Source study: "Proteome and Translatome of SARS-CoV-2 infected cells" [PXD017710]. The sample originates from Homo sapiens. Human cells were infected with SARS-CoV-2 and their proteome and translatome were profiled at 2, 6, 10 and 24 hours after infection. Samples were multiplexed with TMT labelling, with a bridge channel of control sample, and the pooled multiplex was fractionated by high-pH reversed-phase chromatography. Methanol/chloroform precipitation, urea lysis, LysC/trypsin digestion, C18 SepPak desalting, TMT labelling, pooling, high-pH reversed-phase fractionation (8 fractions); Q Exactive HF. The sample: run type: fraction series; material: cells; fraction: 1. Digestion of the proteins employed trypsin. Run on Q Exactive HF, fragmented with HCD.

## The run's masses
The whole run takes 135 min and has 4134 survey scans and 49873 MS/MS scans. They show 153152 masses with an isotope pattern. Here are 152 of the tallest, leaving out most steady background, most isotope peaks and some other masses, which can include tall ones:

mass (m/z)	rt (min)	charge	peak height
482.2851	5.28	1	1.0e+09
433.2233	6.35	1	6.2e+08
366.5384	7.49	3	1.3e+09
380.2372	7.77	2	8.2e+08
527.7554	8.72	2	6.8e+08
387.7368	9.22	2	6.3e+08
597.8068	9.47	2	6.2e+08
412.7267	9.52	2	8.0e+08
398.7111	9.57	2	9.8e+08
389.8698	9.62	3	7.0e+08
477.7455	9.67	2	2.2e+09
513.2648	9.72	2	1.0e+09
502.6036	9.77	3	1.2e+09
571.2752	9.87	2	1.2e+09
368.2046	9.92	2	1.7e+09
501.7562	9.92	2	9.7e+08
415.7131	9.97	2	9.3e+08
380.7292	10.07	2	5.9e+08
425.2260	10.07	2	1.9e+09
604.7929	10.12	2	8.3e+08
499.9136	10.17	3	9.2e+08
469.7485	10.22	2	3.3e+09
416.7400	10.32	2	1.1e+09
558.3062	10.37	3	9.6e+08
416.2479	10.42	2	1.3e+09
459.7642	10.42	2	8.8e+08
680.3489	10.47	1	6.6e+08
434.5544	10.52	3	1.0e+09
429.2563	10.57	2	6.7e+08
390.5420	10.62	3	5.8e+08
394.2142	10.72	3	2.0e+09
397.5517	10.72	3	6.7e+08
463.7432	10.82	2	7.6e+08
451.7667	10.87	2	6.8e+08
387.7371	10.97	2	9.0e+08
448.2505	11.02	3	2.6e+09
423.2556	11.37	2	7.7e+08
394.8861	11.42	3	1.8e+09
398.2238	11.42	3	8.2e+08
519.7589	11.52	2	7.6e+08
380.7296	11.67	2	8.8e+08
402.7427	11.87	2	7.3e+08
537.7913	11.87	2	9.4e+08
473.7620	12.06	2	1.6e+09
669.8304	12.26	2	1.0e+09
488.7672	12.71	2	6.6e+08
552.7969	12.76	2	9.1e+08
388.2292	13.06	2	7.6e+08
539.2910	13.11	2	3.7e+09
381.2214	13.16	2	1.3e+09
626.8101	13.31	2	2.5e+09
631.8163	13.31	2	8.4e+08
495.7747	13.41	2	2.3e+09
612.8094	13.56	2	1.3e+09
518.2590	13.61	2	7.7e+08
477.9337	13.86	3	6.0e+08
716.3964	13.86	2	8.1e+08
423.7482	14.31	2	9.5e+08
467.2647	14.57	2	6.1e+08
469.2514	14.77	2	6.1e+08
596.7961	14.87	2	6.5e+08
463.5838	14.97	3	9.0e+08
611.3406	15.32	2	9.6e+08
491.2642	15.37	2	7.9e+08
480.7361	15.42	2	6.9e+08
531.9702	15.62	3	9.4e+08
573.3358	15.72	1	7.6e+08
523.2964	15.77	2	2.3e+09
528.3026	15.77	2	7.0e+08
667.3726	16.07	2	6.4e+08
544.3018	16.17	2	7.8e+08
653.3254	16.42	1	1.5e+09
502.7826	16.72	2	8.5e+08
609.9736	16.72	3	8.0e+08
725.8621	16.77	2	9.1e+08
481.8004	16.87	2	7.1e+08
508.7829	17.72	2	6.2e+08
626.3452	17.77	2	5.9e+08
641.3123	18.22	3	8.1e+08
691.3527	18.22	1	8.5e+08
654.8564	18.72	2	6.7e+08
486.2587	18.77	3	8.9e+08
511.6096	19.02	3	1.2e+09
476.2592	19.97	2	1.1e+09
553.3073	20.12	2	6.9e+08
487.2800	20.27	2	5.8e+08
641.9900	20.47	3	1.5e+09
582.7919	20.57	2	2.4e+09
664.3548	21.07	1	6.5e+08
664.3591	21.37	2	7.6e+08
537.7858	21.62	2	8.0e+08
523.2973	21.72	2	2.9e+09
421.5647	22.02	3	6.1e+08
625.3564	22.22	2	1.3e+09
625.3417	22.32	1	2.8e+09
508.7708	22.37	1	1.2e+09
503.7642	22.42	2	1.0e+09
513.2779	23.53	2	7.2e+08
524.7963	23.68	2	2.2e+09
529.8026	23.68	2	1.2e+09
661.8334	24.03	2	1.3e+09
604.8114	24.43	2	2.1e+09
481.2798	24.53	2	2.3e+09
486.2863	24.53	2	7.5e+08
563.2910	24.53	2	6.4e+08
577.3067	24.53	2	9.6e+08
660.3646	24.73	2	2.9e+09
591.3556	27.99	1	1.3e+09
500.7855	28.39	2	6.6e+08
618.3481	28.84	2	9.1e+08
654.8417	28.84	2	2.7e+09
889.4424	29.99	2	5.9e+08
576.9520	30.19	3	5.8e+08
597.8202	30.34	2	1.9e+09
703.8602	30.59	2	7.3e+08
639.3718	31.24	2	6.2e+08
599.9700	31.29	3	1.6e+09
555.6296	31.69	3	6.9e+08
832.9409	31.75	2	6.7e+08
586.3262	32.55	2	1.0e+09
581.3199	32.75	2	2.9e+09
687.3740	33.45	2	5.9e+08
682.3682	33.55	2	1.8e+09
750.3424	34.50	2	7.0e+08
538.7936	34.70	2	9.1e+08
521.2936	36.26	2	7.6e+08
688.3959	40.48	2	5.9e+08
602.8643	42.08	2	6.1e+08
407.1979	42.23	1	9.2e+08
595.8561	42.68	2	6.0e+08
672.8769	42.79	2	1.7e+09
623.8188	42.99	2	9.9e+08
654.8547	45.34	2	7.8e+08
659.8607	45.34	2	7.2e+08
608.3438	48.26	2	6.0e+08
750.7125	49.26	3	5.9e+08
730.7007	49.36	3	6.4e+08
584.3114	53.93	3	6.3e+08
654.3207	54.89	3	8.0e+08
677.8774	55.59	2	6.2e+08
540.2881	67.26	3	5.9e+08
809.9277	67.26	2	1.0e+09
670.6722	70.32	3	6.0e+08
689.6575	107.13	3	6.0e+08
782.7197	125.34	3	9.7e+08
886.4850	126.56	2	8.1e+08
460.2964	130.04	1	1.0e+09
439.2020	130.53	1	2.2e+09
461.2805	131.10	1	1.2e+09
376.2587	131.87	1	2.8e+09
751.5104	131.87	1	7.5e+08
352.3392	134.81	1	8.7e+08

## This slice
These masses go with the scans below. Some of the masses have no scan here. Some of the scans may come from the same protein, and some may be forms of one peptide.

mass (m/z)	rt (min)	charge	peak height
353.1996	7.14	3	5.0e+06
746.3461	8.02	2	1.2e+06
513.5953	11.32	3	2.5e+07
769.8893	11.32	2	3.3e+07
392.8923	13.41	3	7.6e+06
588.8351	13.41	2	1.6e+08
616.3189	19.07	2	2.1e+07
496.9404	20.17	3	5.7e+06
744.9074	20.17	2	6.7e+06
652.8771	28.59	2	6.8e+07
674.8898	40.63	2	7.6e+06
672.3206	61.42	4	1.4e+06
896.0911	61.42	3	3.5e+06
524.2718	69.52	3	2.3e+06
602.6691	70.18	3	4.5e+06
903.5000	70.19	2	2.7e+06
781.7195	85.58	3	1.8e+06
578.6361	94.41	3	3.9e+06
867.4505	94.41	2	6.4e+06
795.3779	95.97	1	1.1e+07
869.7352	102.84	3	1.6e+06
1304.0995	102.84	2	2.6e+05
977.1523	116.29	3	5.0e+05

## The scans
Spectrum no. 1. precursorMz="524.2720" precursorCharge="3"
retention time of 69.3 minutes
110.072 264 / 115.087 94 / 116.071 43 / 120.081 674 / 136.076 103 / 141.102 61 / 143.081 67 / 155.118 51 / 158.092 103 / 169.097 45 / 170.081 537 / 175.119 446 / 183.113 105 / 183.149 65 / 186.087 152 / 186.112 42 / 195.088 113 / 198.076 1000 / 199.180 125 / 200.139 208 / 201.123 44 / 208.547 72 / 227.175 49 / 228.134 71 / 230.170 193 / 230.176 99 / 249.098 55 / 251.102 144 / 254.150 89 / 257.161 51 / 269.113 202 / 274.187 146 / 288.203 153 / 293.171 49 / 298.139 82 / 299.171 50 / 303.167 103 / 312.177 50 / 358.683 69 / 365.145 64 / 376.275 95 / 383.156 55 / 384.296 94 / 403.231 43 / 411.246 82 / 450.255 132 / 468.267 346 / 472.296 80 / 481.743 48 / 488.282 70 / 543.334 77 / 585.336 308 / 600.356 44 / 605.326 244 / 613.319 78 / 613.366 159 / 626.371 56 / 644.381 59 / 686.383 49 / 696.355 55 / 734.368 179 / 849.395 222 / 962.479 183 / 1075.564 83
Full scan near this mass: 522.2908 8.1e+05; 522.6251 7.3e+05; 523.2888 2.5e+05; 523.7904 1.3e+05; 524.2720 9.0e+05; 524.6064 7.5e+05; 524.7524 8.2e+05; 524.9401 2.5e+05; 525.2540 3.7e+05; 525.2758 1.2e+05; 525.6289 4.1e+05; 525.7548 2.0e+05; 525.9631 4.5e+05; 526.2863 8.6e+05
Top hit: [+229.1629]-YGYTEDPLEVR [high, 90%]
Peak annotations: 175.119 y1; 274.187 y2; 403.231 y3; 613.366 y5; 450.255 b2; 613.319 b3; 158.092 y1-17; 257.161 y2-17; 696.355 b4-18; 136.076 Imm-Y; 230.170 cleaved tag

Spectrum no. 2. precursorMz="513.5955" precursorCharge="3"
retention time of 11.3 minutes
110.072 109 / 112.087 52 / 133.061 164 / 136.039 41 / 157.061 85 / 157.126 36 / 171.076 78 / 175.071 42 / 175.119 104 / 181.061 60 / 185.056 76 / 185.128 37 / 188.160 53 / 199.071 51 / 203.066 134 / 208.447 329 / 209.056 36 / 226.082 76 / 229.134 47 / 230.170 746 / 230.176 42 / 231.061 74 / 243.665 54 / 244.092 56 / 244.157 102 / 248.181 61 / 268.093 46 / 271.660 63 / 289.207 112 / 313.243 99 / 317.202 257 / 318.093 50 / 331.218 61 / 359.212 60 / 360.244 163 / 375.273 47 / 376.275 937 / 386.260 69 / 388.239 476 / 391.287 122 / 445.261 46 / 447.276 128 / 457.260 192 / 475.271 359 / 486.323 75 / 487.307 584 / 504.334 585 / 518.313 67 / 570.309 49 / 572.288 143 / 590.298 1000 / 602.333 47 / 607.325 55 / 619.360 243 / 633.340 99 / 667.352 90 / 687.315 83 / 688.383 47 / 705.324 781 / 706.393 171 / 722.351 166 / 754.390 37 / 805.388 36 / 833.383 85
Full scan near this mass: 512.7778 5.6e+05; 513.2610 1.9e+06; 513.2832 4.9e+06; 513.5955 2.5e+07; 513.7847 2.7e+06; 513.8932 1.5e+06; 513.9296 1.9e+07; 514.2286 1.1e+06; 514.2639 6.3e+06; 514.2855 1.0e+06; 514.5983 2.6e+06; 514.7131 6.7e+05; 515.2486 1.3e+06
Top hit: [+229.1629]-SASDDQSDQK[+229.1629] [very high, 99%]
Peak annotations: 376.275 y1; 504.334 y2; 619.360 y3; 706.393 y4; 317.202 b1; 388.239 b2; 475.271 b3; 590.298 b4; 705.324 b5; 833.383 b6; 486.323 y2-18; 487.307 y2-17; 244.157 y2-17^2; 602.333 y3-17; 688.383 y4-18; 457.260 b3-18; 572.288 b4-18; 687.315 b5-18; 289.207 a1; 360.244 a2; 447.276 a3; 805.388 a6; 175.071 internal SD-28; 185.056 internal SD-18; 203.066 internal SD; 231.061 internal DD; 244.092 internal DQ; 318.093 internal SDD; 230.170 cleaved tag

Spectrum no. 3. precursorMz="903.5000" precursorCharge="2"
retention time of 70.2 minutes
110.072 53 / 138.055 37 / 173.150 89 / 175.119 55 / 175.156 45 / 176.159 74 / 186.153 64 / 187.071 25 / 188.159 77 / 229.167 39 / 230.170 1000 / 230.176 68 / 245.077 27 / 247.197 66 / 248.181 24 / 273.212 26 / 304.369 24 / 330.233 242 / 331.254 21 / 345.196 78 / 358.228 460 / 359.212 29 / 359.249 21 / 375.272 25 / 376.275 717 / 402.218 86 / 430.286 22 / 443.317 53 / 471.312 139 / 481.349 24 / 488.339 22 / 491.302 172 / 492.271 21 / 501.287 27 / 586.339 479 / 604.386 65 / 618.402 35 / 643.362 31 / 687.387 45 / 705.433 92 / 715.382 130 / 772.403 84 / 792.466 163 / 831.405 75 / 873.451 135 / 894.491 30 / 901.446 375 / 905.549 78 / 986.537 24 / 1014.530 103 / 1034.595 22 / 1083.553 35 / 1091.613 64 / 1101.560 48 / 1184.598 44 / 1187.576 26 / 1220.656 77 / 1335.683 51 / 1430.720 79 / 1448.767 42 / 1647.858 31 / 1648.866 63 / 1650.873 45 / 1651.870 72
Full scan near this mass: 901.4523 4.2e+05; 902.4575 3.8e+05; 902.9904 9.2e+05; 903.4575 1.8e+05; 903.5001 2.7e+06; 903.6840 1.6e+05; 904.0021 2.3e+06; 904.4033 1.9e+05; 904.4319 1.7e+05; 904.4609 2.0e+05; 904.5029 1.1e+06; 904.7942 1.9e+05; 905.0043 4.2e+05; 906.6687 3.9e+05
Top hit: [+229.1629]-QLDEGEISTIDK[+229.1629] [very high, 99%]
Peak annotations: 376.275 y1; 491.302 y2; 604.386 y3; 705.433 y4; 792.466 y5; 905.549 y6; 1034.595 y7; 1091.613 y8; 1220.656 y9; 1335.683 y10; 1448.767 y11; 358.228 b1; 471.312 b2; 586.339 b3; 715.382 b4; 772.403 b5; 901.446 b6; 1014.530 b7; 1101.560 b8; 1430.720 b11; 359.249 y1-17; 1083.553 b8-18; 1184.598 b9-18; 330.233 a1; 443.317 a2; 687.387 a4; 873.451 a6; 986.537 a7; 894.491 prec-18^2; 187.071 internal EG; 245.077 internal DE; 230.170 cleaved tag

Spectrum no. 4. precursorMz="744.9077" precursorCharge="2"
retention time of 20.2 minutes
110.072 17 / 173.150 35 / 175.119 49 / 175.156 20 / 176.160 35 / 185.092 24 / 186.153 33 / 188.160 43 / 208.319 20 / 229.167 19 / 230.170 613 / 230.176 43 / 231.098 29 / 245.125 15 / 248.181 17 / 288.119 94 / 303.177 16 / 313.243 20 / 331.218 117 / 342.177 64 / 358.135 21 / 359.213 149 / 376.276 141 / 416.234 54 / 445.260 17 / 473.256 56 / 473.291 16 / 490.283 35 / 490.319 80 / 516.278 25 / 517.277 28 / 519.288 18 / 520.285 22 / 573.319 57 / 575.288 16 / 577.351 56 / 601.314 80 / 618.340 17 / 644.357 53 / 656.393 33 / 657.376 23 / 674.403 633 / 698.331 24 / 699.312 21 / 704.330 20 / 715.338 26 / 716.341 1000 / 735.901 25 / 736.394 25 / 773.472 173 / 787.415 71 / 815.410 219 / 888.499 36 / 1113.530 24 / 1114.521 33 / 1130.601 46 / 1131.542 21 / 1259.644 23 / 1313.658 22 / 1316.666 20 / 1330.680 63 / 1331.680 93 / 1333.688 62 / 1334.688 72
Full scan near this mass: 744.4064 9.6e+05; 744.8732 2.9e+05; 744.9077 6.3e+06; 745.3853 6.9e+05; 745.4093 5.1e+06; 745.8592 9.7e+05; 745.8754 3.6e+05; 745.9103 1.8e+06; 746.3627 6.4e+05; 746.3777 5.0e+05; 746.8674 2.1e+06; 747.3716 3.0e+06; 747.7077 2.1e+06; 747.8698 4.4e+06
Top hit: [+229.1629]-EGGQDVPSNK[+229.1629] [very high, 99%]
Peak annotations: 376.276 y1; 490.319 y2; 577.351 y3; 674.403 y4; 773.472 y5; 888.499 y6; 1130.601 y9; 359.213 b1; 416.234 b2; 473.256 b3; 601.314 b4; 716.341 b5; 815.410 b6; 1113.530 b9; 473.291 y2-17; 656.393 y4-18; 657.376 y4-17; 698.331 b5-18; 699.312 b5-17; 331.218 a1; 445.260 a3; 573.319 a4; 787.415 a6; 735.901 prec-18^2; 736.394 prec-17^2; 185.092 internal PS; 358.135 internal GGQD; 230.170 cleaved tag

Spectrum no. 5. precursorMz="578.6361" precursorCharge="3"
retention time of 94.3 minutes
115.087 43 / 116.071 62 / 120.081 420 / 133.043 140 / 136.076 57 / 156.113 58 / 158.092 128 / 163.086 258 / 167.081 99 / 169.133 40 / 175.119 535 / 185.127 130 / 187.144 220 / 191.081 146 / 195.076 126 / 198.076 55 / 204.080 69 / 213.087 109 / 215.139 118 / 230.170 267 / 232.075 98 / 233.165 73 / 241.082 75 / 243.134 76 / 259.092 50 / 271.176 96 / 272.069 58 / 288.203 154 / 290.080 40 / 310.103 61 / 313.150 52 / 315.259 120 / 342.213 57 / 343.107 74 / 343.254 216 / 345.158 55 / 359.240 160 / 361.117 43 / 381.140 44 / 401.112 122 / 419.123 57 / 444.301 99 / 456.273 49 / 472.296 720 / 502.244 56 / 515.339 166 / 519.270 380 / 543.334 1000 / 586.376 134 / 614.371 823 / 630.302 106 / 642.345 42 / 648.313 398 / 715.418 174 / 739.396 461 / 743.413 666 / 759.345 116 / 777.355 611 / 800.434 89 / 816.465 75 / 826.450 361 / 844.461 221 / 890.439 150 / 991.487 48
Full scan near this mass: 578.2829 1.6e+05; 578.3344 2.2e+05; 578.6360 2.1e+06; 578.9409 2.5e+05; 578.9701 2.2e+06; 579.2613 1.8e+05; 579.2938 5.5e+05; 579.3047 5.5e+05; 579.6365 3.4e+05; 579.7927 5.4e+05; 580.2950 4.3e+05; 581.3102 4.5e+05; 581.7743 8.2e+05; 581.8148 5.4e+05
Top hit: [+229.1629]-LEAAETLEEC[+57.0215]ALR [very high, 99%]
Peak annotations: 175.119 y1; 288.203 y2; 359.240 y3; 519.270 y4; 648.313 y5; 777.355 y6; 890.439 y7; 991.487 y8; 343.254 b1; 472.296 b2; 543.334 b3; 614.371 b4; 743.413 b5; 844.461 b6; 158.092 y1-17; 271.176 y2-17; 342.213 y3-17; 502.244 y4-17; 630.302 y5-18; 759.345 y6-18; 826.450 b6-18; 315.259 a1; 444.301 a2; 515.339 a3; 586.376 a4; 715.418 a5; 816.465 a6; 185.127 internal AL; 187.144 internal TL-28; 204.080 internal C[+57.0215]A-28; 215.139 internal TL; 232.075 internal C[+57.0215]A; 241.082 internal EE-18; 243.134 internal LE; 259.092 internal EE; 272.069 internal EC[+57.0215]-18; 290.080 internal EC[+57.0215]; 343.107 internal EC[+57.0215]A-18; 345.158 internal C[+57.0215]AL; 361.117 internal EC[+57.0215]A; 401.112 internal EEC[+57.0215]-18; 419.123 internal EEC[+57.0215]; 133.043 Imm-C(cam); 230.170 cleaved tag

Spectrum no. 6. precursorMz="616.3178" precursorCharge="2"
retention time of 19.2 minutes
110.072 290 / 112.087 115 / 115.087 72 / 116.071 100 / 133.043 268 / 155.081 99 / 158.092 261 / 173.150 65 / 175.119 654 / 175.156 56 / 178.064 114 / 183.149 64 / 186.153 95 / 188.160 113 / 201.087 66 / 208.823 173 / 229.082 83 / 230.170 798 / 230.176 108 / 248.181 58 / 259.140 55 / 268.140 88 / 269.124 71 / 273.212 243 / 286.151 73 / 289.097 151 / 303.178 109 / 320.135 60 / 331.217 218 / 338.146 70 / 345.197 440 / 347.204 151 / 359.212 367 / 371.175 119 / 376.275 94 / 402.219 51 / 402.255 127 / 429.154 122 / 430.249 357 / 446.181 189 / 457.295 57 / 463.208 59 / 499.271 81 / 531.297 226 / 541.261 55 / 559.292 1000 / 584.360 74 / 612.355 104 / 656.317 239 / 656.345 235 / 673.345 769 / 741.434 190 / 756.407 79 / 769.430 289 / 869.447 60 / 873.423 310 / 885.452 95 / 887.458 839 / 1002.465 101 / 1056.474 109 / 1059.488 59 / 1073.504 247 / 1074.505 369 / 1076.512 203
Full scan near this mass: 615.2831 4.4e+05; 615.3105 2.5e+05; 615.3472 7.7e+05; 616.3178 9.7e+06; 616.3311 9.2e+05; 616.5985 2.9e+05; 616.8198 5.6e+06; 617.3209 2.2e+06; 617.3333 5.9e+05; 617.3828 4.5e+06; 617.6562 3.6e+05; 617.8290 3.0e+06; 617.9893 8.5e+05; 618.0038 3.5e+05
Top hit: [+229.1629]-EAEPLC[+57.0215]QR [very high, 99%]
Peak annotations: 175.119 y1; 303.178 y2; 463.208 y3; 673.345 y5; 873.423 y7; 359.212 b1; 430.249 b2; 559.292 b3; 656.345 b4; 769.430 b5; 158.092 y1-17; 286.151 y2-17; 446.181 y3-17; 656.317 y5-17; 331.217 a1; 402.255 a2; 531.297 a3; 741.434 a5; 201.087 internal AE; 289.097 internal C[+57.0215]Q; 371.175 internal PLC[+57.0215]; 112.087 Imm-R-17; 133.043 Imm-C(cam); 230.170 cleaved tag

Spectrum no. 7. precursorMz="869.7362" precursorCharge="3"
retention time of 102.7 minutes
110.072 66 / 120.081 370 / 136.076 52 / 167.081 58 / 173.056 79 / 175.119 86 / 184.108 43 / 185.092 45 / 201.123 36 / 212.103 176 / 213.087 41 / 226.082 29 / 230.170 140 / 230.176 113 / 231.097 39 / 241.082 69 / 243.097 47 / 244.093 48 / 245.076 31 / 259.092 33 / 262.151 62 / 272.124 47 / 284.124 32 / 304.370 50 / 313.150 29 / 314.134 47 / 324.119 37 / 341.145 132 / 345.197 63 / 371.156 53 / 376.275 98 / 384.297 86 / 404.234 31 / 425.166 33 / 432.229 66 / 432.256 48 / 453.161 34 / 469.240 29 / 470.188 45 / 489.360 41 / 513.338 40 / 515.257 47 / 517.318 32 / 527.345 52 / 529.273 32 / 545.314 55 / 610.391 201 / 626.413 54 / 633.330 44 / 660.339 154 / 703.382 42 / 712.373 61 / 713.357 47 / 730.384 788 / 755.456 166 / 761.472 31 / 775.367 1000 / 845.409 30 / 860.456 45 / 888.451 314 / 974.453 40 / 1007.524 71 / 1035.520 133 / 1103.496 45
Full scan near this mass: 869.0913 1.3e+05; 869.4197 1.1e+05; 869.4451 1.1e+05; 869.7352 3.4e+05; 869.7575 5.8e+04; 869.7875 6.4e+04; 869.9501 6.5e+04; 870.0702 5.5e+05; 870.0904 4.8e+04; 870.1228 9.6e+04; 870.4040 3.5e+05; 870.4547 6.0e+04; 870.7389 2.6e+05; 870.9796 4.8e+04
Top hit: [+229.1629]-DSLDDLFPNEEEEDPSNGLSR [very high, 99%]
Peak annotations: 175.119 y1; 262.151 y2; 432.256 y4; 633.330 y6; 730.384 y7; 845.409 y8; 974.453 y9; 1103.496 y10; 345.197 b1; 432.229 b2; 545.314 b3; 660.339 b4; 775.367 b5; 888.451 b6; 1035.520 b7; 529.273 y5-17; 712.373 y7-18; 713.357 y7-17; 404.234 a2; 517.318 a3; 860.456 a6; 1007.524 a7; 167.081 internal PS-18; 184.108 internal PN-28; 185.092 internal PS; 201.123 internal SL; 212.103 internal PN; 213.087 internal DP; 226.082 internal NE-18; 231.097 internal EE-28; 241.082 internal EE-18; 244.093 internal NE; 245.076 internal ED; 259.092 internal EE; 341.145 internal PNE; 469.240 internal PSNGL; 470.188 internal PNEE; 120.081 Imm-F; 230.170 cleaved tag

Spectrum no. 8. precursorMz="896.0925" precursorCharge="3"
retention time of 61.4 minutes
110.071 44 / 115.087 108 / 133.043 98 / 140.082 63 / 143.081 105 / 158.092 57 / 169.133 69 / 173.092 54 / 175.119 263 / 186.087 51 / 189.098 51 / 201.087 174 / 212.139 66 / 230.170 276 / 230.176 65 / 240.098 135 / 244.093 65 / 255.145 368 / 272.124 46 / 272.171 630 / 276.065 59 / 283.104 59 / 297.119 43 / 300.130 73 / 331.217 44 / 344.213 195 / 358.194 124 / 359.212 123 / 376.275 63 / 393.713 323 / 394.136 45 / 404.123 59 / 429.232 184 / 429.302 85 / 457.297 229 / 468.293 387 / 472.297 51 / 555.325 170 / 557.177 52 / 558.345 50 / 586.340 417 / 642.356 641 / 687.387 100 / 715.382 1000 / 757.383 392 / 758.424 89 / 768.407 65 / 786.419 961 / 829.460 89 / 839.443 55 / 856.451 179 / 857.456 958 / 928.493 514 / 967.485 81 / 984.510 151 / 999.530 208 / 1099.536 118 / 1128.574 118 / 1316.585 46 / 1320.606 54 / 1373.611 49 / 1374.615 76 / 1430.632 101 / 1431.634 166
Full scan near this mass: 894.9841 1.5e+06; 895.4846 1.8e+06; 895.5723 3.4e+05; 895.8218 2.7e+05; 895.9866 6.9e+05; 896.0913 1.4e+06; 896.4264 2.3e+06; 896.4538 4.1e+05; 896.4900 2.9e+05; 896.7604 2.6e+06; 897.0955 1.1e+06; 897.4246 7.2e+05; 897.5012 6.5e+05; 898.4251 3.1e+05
Top hit: [+229.1629]-NLEEAAAAEQGGGC[+57.0215]DQVDSSPVPR [very high, 99%]
Peak annotations: 175.119 y1; 272.171 y2; 468.293 y4; 555.325 y5; 642.356 y6; 757.383 y7; 856.451 y8; 984.510 y9; 1099.536 y10; 1316.585 y12; 1373.611 y13; 1430.632 y14; 344.213 b1; 457.297 b2; 586.340 b3; 715.382 b4; 786.419 b5; 857.456 b6; 928.493 b7; 999.530 b8; 1128.574 b9; 158.092 y1-17; 255.145 y2-17; 967.485 y9-17; 768.407 b5-18; 839.443 b6-18; 429.302 a2; 558.345 a3; 687.387 a4; 758.424 a5; 829.460 a6; 115.087 internal AA-28; 143.081 internal AA; 173.092 internal EA-28; 186.087 internal QG; 201.087 internal EA; 244.093 internal DQ; 272.124 internal EAA; 276.065 internal C[+57.0215]D; 300.130 internal QGGG; 404.123 internal C[+57.0215]DQ; 133.043 Imm-C(cam); 230.170 cleaved tag; 1374.615 y13 iso1; 1431.634 y14 iso1

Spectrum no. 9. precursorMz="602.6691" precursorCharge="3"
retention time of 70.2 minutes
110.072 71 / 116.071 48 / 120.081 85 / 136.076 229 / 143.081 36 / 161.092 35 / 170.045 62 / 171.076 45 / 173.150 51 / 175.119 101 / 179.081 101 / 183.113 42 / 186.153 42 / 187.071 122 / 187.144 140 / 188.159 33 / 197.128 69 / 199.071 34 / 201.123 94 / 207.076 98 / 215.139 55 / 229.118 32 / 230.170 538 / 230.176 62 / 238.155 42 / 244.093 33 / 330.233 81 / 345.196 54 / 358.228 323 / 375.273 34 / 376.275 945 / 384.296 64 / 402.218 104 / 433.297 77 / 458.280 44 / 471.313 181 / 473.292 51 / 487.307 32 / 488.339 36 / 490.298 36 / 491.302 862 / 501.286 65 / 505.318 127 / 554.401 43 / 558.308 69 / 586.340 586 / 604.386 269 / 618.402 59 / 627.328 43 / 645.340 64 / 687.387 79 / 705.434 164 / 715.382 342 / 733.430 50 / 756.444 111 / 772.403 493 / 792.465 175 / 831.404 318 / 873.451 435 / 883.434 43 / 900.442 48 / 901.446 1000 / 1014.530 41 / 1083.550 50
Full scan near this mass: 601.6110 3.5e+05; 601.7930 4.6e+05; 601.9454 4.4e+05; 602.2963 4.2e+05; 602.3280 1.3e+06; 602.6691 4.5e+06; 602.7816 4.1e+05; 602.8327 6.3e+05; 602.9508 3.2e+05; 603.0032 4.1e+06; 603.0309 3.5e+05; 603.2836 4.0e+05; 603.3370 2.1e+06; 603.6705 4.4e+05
Same neutral mass as scan 3, in a different charge state and at about the same time. The peaks in common include scan 3's b5, b6, b7, y1, y2, y3, y4 and y5.
Top hit: [+229.1629]-QLDEGEISTIDK[+229.1629] [very high, 99%]
Peak annotations: 376.275 y1; 491.302 y2; 604.386 y3; 705.434 y4; 792.465 y5; 358.228 b1; 471.313 b2; 586.340 b3; 715.382 b4; 772.403 b5; 901.446 b6; 1014.530 b7; 473.292 y2-18; 883.434 b6-18; 1083.550 b8-18; 330.233 a1; 687.387 a4; 873.451 a6; 183.113 internal IS-18; 187.071 internal EG; 187.144 internal TI-28; 197.128 internal TI-18; 201.123 internal IS; 215.139 internal TI; 229.118 internal LD; 230.170 cleaved tag
Apparently also in the isolation window: [+229.1629]-GDVGSADIQDLEK[+229.1629], charge 3, m/z 602.33; its peaks: 402.218 b2; 501.286 b3; 505.318 y2; 558.308 b4; 618.402 y3; 645.340 b5; 733.430 y4; 831.404 b7

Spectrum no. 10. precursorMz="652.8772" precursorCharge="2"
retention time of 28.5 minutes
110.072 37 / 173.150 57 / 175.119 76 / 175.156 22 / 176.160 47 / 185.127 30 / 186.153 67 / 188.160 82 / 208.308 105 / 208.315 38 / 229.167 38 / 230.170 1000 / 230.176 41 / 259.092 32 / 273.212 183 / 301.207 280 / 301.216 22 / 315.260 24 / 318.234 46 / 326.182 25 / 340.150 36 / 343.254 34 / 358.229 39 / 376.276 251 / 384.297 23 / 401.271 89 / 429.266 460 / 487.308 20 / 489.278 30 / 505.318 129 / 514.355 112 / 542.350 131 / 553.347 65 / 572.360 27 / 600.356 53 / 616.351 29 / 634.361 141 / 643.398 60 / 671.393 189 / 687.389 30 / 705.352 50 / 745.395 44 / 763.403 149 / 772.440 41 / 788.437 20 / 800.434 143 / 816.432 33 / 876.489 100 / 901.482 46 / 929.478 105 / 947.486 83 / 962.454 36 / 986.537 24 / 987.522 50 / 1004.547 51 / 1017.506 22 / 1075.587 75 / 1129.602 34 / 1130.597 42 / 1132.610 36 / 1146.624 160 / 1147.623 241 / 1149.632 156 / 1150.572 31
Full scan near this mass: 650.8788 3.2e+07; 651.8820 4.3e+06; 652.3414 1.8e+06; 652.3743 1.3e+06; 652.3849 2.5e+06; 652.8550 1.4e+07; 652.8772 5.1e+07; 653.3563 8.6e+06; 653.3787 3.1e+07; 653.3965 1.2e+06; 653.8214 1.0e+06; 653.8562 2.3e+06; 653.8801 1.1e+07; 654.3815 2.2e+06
Top hit: [+229.1629]-AQIEEEK[+229.1629] [low, 50%]; or [+229.1629]-AQLEEEK[+229.1629] [low, 50%]
Peak annotations under the best match: 376.276 y1; 505.318 y2; 634.361 y3; 763.403 y4; 876.489 y5; 1004.547 y6; 301.207 b1; 429.266 b2; 542.350 b3; 671.393 b4; 800.434 b5; 929.478 b6; 487.308 y2-18; 616.351 y3-18; 745.395 y4-18; 986.537 y6-18; 987.522 y6-17; 273.212 a1; 401.271 a2; 514.355 a3; 643.398 a4; 772.440 a5; 901.482 a6; 259.092 internal EE; 230.170 cleaved tag
Apparently also in the isolation window: [+229.1629]-LAGESESNLR, charge 2, m/z 652.85; its peaks: 175.119 y1; 489.278 y4; 600.356 b4; 687.389 b5; 705.352 y6; 816.432 b6; 962.454 y9; 1017.506 b8

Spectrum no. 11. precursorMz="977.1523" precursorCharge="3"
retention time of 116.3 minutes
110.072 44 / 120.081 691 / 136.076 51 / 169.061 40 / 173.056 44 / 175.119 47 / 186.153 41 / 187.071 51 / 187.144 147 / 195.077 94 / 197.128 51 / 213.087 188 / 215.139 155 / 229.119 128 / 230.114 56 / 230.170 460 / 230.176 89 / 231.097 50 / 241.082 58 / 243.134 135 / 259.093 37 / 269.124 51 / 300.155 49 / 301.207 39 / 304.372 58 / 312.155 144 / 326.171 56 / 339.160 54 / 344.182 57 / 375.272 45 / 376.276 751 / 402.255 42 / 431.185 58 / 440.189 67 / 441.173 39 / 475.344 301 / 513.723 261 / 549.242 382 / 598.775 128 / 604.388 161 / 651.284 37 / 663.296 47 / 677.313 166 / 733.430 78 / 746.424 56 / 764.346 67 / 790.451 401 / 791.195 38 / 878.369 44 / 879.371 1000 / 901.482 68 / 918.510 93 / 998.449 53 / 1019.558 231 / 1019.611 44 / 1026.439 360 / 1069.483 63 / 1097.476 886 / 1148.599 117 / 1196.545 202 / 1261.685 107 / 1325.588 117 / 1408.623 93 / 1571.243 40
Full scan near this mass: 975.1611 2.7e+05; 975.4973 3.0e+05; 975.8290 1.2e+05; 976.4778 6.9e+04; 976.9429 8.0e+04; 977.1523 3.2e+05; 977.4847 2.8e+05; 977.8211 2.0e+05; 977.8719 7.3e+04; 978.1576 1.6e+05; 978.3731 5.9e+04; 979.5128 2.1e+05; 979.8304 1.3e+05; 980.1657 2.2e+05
Top hit: [+229.1629]-ATC[+57.0215]DSDFAVETLELETQGEEVK[+229.1629] [very high, 99%]
Peak annotations: 376.276 y1; 475.344 y2; 604.388 y3; 733.430 y4; 790.451 y5; 918.510 y6; 1019.558 y7; 1148.599 y8; 1261.685 y9; 301.207 b1; 402.255 b2; 677.313 b4; 764.346 b5; 879.371 b6; 1026.439 b7; 1097.476 b8; 1196.545 b9; 1325.588 b10; 901.482 y6-17; 1408.623 b11-18; 998.449 a7; 1069.483 a8; 169.061 internal GE-18; 187.071 internal GE; 187.144 internal TL-28; 197.128 internal TL-18; 213.087 internal ET-18; 215.139 internal TL; 229.119 internal VE; 230.114 internal TQ; 231.097 internal ET; 241.082 internal EE-18; 243.134 internal LE; 259.093 internal EE; 300.155 internal AVE; 326.171 internal ETL-18; 344.182 internal ETL; 120.081 Imm-F; 230.170 cleaved tag

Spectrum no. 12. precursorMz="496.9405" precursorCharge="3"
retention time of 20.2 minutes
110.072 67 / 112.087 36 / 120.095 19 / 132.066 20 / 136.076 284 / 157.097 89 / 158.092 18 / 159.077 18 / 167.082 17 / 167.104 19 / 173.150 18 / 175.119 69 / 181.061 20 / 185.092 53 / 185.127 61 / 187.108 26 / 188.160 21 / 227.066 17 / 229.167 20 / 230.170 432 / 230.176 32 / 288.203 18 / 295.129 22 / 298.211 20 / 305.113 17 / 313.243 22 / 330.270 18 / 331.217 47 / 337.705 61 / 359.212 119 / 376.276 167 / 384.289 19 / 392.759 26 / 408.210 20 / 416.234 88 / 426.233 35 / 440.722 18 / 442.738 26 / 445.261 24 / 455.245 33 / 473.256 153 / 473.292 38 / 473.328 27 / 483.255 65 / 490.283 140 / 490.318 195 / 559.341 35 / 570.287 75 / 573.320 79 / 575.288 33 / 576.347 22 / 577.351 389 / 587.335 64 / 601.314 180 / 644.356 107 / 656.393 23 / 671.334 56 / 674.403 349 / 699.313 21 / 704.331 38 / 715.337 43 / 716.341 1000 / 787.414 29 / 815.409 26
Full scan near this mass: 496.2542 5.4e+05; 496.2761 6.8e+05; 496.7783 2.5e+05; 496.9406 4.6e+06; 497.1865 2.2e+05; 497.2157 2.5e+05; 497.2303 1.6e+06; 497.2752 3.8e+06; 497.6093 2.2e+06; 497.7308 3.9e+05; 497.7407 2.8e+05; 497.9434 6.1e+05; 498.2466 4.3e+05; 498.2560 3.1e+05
The same neutral mass as scan 4, in a different charge state and at about the same time. Recurring here: that scan's b3, b4, b5, b6, y1, y2, y3 and y4.
Top hit: [+229.1629]-EGGQDVPSNK[+229.1629] [very high, 99%]
Peak annotations: 376.276 y1; 490.318 y2; 577.351 y3; 674.403 y4; 337.705 y4^2; 359.212 b1; 416.234 b2; 473.256 b3; 601.314 b4; 716.341 b5; 815.409 b6; 473.292 y2-17; 559.341 y3-18; 656.393 y4-18; 455.245 b3-18; 699.313 b5-17; 331.217 a1; 445.261 a3; 573.320 a4; 787.414 a6; 157.097 internal PS-28; 167.082 internal PS-18; 185.092 internal PS; 230.170 cleaved tag

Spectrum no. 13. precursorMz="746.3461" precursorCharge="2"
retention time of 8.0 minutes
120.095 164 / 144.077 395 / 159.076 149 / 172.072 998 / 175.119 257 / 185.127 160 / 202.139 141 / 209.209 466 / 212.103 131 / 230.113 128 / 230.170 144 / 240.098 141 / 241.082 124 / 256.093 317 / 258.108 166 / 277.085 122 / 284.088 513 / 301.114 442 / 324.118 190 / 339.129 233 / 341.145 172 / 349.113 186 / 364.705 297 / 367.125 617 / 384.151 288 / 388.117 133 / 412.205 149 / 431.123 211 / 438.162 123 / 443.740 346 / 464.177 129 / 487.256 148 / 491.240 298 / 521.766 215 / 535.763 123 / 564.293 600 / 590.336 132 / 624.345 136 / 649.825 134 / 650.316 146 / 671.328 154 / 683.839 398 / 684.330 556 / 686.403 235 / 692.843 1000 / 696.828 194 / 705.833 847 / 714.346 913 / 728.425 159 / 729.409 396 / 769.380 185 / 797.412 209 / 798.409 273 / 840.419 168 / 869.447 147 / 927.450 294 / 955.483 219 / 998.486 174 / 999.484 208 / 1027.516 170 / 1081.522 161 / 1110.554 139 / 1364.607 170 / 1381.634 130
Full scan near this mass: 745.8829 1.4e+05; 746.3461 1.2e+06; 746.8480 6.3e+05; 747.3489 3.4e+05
Top hit: not identified

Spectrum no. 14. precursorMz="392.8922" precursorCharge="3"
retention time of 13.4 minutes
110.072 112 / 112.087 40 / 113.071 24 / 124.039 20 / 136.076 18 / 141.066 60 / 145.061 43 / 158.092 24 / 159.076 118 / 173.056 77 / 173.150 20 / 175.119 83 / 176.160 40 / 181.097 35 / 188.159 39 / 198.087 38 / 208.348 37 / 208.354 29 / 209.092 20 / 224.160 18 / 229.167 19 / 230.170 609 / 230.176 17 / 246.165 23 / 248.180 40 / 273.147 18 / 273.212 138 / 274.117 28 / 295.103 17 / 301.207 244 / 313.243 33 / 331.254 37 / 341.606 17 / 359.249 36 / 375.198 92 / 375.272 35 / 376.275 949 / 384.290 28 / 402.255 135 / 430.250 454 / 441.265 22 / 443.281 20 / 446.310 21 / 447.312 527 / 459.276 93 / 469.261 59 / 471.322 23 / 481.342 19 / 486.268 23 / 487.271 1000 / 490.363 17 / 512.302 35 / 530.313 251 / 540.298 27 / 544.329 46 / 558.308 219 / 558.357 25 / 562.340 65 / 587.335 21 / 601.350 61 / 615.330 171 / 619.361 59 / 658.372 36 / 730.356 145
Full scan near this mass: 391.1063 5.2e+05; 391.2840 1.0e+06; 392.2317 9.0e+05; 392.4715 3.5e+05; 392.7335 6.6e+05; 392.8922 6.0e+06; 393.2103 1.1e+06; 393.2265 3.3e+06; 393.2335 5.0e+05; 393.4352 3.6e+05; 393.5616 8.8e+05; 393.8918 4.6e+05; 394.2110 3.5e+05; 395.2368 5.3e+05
Top hit: [+229.1629]-AEGAGDAK[+229.1629] [very high, 99%]
Peak annotations: 376.275 y1; 447.312 y2; 224.160 y2^2; 562.340 y3; 619.361 y4; 301.207 b1; 430.250 b2; 487.271 b3; 558.308 b4; 615.330 b5; 730.356 b6; 359.249 y1-17; 544.329 y3-18; 601.350 y4-18; 469.261 b3-18; 540.298 b4-18; 273.212 a1; 402.255 a2; 459.276 a3; 530.313 a4; 587.335 a5; 145.061 internal GD-28; 173.056 internal GD; 230.170 cleaved tag

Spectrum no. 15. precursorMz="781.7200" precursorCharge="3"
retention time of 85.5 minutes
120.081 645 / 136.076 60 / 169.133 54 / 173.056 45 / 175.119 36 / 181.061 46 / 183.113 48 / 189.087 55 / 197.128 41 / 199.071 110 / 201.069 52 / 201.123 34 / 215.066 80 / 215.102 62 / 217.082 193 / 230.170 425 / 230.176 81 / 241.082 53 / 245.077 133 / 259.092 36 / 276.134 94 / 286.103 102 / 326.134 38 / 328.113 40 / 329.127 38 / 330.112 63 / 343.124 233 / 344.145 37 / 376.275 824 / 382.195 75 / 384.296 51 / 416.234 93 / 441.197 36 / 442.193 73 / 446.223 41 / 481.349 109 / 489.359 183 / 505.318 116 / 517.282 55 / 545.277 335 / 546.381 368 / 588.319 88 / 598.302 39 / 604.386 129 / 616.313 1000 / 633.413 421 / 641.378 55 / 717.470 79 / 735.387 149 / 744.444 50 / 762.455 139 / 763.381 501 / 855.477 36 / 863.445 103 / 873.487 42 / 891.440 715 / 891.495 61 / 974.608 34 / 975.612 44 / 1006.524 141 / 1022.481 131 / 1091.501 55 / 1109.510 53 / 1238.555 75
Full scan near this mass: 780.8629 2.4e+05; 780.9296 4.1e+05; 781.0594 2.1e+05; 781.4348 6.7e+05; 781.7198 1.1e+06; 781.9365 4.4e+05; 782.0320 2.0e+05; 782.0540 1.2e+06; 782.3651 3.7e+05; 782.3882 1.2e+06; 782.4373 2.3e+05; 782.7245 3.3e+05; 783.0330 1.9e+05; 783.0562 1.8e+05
Top hit: [+229.1629]-GEEAFQMSEVDEESGLK[+229.1629] [very high, 99%]
Peak annotations: 376.275 y1; 489.359 y2; 546.381 y3; 633.413 y4; 762.455 y5; 891.495 y6; 1006.524 y7; 416.234 b2; 545.277 b3; 616.313 b4; 763.381 b5; 891.440 b6; 1022.481 b7; 1109.510 b8; 1238.555 b9; 744.444 y5-18; 873.487 y6-18; 598.302 b4-18; 1091.501 b8-18; 517.282 a3; 588.319 a4; 735.387 a5; 863.445 a6; 189.087 internal SE-28; 199.071 internal SE-18; 215.102 internal VD; 217.082 internal SE; 241.082 internal EE-18; 245.077 internal DE; 259.092 internal EE; 276.134 internal FQ; 326.134 internal EVD-18; 344.145 internal EVD; 120.081 Imm-F; 230.170 cleaved tag

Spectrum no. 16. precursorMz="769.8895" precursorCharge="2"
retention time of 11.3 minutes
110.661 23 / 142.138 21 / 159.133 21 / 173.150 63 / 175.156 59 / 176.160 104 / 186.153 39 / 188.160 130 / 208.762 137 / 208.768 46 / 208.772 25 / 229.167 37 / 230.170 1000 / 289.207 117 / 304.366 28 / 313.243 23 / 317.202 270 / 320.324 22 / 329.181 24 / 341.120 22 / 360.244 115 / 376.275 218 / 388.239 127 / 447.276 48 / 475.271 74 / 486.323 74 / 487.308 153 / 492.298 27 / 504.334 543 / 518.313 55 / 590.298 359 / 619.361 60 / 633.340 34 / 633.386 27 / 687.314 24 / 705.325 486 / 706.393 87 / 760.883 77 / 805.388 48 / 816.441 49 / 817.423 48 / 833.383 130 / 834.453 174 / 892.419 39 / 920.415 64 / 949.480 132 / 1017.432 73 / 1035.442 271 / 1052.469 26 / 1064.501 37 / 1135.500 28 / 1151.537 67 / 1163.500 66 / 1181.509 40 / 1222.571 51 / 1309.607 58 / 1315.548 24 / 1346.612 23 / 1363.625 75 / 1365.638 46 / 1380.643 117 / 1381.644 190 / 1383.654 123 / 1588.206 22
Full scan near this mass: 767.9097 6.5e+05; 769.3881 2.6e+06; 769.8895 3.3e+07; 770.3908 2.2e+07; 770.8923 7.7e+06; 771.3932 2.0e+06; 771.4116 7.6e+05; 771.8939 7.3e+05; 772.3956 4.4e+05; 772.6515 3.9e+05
Same neutral mass as scan 2, in a different charge state and at about the same time. Shared peaks include scan 2's b3, b4, b5, b6, y1, y2, y3 and y4.
Top hit: [+229.1629]-SASDDQSDQK[+229.1629] [very high, 99%]
Peak annotations: 376.275 y1; 504.334 y2; 619.361 y3; 706.393 y4; 834.453 y5; 949.480 y6; 1064.501 y7; 1151.537 y8; 1222.571 y9; 317.202 b1; 388.239 b2; 475.271 b3; 590.298 b4; 705.325 b5; 833.383 b6; 920.415 b7; 1035.442 b8; 1163.500 b9; 486.323 y2-18; 487.308 y2-17; 816.441 y5-18; 817.423 y5-17; 687.314 b5-18; 1017.432 b8-18; 289.207 a1; 360.244 a2; 447.276 a3; 805.388 a6; 892.419 a7; 1135.500 a9; 760.883 prec-18^2; 230.170 cleaved tag

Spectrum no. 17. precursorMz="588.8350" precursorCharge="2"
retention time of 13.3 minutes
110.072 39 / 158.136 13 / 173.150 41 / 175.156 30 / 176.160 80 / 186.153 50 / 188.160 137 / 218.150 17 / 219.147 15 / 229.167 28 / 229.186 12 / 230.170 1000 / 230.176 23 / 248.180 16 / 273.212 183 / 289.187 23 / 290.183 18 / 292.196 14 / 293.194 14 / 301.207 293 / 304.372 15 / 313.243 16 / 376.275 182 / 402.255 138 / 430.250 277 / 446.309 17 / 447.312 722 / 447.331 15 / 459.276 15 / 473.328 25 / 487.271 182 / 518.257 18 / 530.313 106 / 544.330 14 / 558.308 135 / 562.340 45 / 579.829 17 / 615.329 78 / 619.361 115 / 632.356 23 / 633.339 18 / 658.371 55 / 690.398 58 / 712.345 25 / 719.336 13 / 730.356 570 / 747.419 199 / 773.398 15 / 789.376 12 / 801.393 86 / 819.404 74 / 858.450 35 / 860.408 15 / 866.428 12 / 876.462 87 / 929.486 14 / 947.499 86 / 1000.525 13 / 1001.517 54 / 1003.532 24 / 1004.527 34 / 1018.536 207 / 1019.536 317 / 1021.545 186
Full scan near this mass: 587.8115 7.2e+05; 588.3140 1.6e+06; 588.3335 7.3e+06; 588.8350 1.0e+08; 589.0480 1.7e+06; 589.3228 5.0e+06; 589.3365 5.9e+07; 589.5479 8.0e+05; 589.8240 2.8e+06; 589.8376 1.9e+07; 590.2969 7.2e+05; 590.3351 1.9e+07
Same neutral mass as scan 14, at another charge and at about the same time. Shared peaks include that scan's b3, b4, b5, b6, y1, y2, y3 and y4.
Top hit: [+229.1629]-AEGAGDAK[+229.1629] [very high, 99%]
Peak annotations: 376.275 y1; 447.312 y2; 562.340 y3; 619.361 y4; 690.398 y5; 747.419 y6; 876.462 y7; 301.207 b1; 430.250 b2; 487.271 b3; 558.308 b4; 615.329 b5; 730.356 b6; 801.393 b7; 544.330 y3-18; 858.450 y7-18; 712.345 b6-18; 273.212 a1; 402.255 a2; 459.276 a3; 530.313 a4; 773.398 a7; 579.829 prec-18^2; 230.170 cleaved tag

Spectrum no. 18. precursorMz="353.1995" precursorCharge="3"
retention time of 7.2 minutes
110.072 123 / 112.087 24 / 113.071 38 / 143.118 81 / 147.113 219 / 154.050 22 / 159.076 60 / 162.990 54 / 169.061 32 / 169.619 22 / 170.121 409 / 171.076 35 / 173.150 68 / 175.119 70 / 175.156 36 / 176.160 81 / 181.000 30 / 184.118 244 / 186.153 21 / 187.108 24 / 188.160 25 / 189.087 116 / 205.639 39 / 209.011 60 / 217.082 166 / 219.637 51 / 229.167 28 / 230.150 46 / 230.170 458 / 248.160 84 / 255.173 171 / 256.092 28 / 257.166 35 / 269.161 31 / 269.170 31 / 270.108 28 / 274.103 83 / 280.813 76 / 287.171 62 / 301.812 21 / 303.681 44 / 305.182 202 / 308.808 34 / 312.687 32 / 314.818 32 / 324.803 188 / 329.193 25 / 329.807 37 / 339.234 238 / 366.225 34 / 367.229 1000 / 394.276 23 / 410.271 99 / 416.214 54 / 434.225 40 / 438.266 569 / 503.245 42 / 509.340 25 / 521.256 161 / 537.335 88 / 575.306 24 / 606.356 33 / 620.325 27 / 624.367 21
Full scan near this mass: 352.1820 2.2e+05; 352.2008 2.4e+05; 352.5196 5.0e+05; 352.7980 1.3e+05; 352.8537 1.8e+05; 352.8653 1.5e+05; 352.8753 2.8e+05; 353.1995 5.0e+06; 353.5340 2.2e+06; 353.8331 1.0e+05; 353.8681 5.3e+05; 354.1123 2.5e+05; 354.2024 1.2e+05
Top hit: none found

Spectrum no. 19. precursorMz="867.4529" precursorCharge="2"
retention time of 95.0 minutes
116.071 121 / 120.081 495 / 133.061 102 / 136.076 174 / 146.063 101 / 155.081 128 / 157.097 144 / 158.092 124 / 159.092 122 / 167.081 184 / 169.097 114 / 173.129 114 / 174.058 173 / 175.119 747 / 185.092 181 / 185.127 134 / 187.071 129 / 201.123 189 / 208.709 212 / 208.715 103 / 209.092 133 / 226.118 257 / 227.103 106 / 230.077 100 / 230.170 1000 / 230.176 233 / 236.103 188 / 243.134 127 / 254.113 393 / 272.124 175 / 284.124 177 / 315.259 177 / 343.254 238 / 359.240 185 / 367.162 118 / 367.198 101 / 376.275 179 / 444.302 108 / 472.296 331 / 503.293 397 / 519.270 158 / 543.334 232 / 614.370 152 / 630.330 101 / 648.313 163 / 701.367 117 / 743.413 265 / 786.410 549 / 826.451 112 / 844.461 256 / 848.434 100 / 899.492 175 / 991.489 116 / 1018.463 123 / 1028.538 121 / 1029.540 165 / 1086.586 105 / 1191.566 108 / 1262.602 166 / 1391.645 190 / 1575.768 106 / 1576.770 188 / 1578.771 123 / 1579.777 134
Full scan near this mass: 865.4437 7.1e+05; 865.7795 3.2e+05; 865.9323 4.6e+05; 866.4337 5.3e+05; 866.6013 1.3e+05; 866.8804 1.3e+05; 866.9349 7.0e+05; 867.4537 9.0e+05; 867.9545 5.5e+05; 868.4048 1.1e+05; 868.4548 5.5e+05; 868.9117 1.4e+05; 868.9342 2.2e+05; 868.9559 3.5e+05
The same neutral mass as scan 5, in a different charge state. The peaks in common include that scan's b4, b5, b6, y1, y3, y4, y5 and y8.
Top hit: [+229.1629]-LEAAETLEEC[+57.0215]ALR [very high, 99%]
Peak annotations: 175.119 y1; 359.240 y3; 519.270 y4; 648.313 y5; 991.489 y8; 1191.566 y10; 1262.602 y11; 1391.645 y12; 343.254 b1; 472.296 b2; 543.334 b3; 614.370 b4; 743.413 b5; 844.461 b6; 1086.586 b8; 158.092 y1-17; 826.451 b6-18; 315.259 a1; 444.302 a2; 254.113 internal EAA-18; 272.124 internal EAA; 230.170 cleaved tag

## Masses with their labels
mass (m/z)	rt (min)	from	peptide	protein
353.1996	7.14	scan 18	unknown	-
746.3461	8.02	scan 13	unknown	-
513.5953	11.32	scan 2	[+229.1629]-SASDDQSDQK[+229.1629]	P4HA1
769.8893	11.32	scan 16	[+229.1629]-SASDDQSDQK[+229.1629]	P4HA1
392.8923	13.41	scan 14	[+229.1629]-AEGAGDAK[+229.1629]	HMGN2
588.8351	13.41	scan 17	[+229.1629]-AEGAGDAK[+229.1629]	HMGN2
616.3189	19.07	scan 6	[+229.1629]-EAEPLC[+57.0215]QR	KLC4 (or a close relative)
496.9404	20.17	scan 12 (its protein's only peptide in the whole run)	[+229.1629]-EGGQDVPSNK[+229.1629]	TBL1XR1 (rests on one peptide)
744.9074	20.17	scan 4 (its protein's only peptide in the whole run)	[+229.1629]-EGGQDVPSNK[+229.1629]	TBL1XR1 (rests on one peptide)
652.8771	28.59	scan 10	[+229.1629]-AQIEEEK[+229.1629] (I or L uncertain)	KLC4 (or a close relative)
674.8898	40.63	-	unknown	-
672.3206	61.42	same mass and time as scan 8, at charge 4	[+229.1629]-NLEEAAAAEQGGGC[+57.0215]DQVDSSPVPR	LEMD3
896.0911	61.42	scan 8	[+229.1629]-NLEEAAAAEQGGGC[+57.0215]DQVDSSPVPR	LEMD3
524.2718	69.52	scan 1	[+229.1629]-YGYTEDPLEVR	ZNF638
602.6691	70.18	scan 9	[+229.1629]-QLDEGEISTIDK[+229.1629]	P4HA1
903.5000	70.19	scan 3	[+229.1629]-QLDEGEISTIDK[+229.1629]	P4HA1
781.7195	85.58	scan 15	[+229.1629]-GEEAFQMSEVDEESGLK[+229.1629]	ZNF638
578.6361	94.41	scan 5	[+229.1629]-LEAAETLEEC[+57.0215]ALR	KLC4
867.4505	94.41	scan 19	[+229.1629]-LEAAETLEEC[+57.0215]ALR	KLC4
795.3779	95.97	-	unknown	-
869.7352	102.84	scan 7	[+229.1629]-DSLDDLFPNEEEEDPSNGLSR	KLC4
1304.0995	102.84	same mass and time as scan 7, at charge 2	[+229.1629]-DSLDDLFPNEEEEDPSNGLSR	KLC4
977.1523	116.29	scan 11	[+229.1629]-ATC[+57.0215]DSDFAVETLELETQGEEVK[+229.1629]	ZNF638

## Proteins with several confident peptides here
- Scans 1, 11 and 15: 3 peptides of Zinc finger protein 638 (ZNF638, Q14966). These scans cover residues 217-227, 1154-1175 and 1875-1891 of its 1978 residues.
- Scans 2, 3, 9 and 16: 2 peptides of Prolyl 4-hydroxylase subunit alpha-1 (P4HA1, P13674). These scans cover residues 193-204 and 261-270 of its 534 residues.
- Scans 5, 6, 7, 10 and 19: 4 peptides of Kinesin light chain 4 (KLC4, Q9NSK0). These scans cover residues 138-144, 173-193, 313-320 and 480-492 of its 619 residues. 2 of the peptides could also come from a close relative.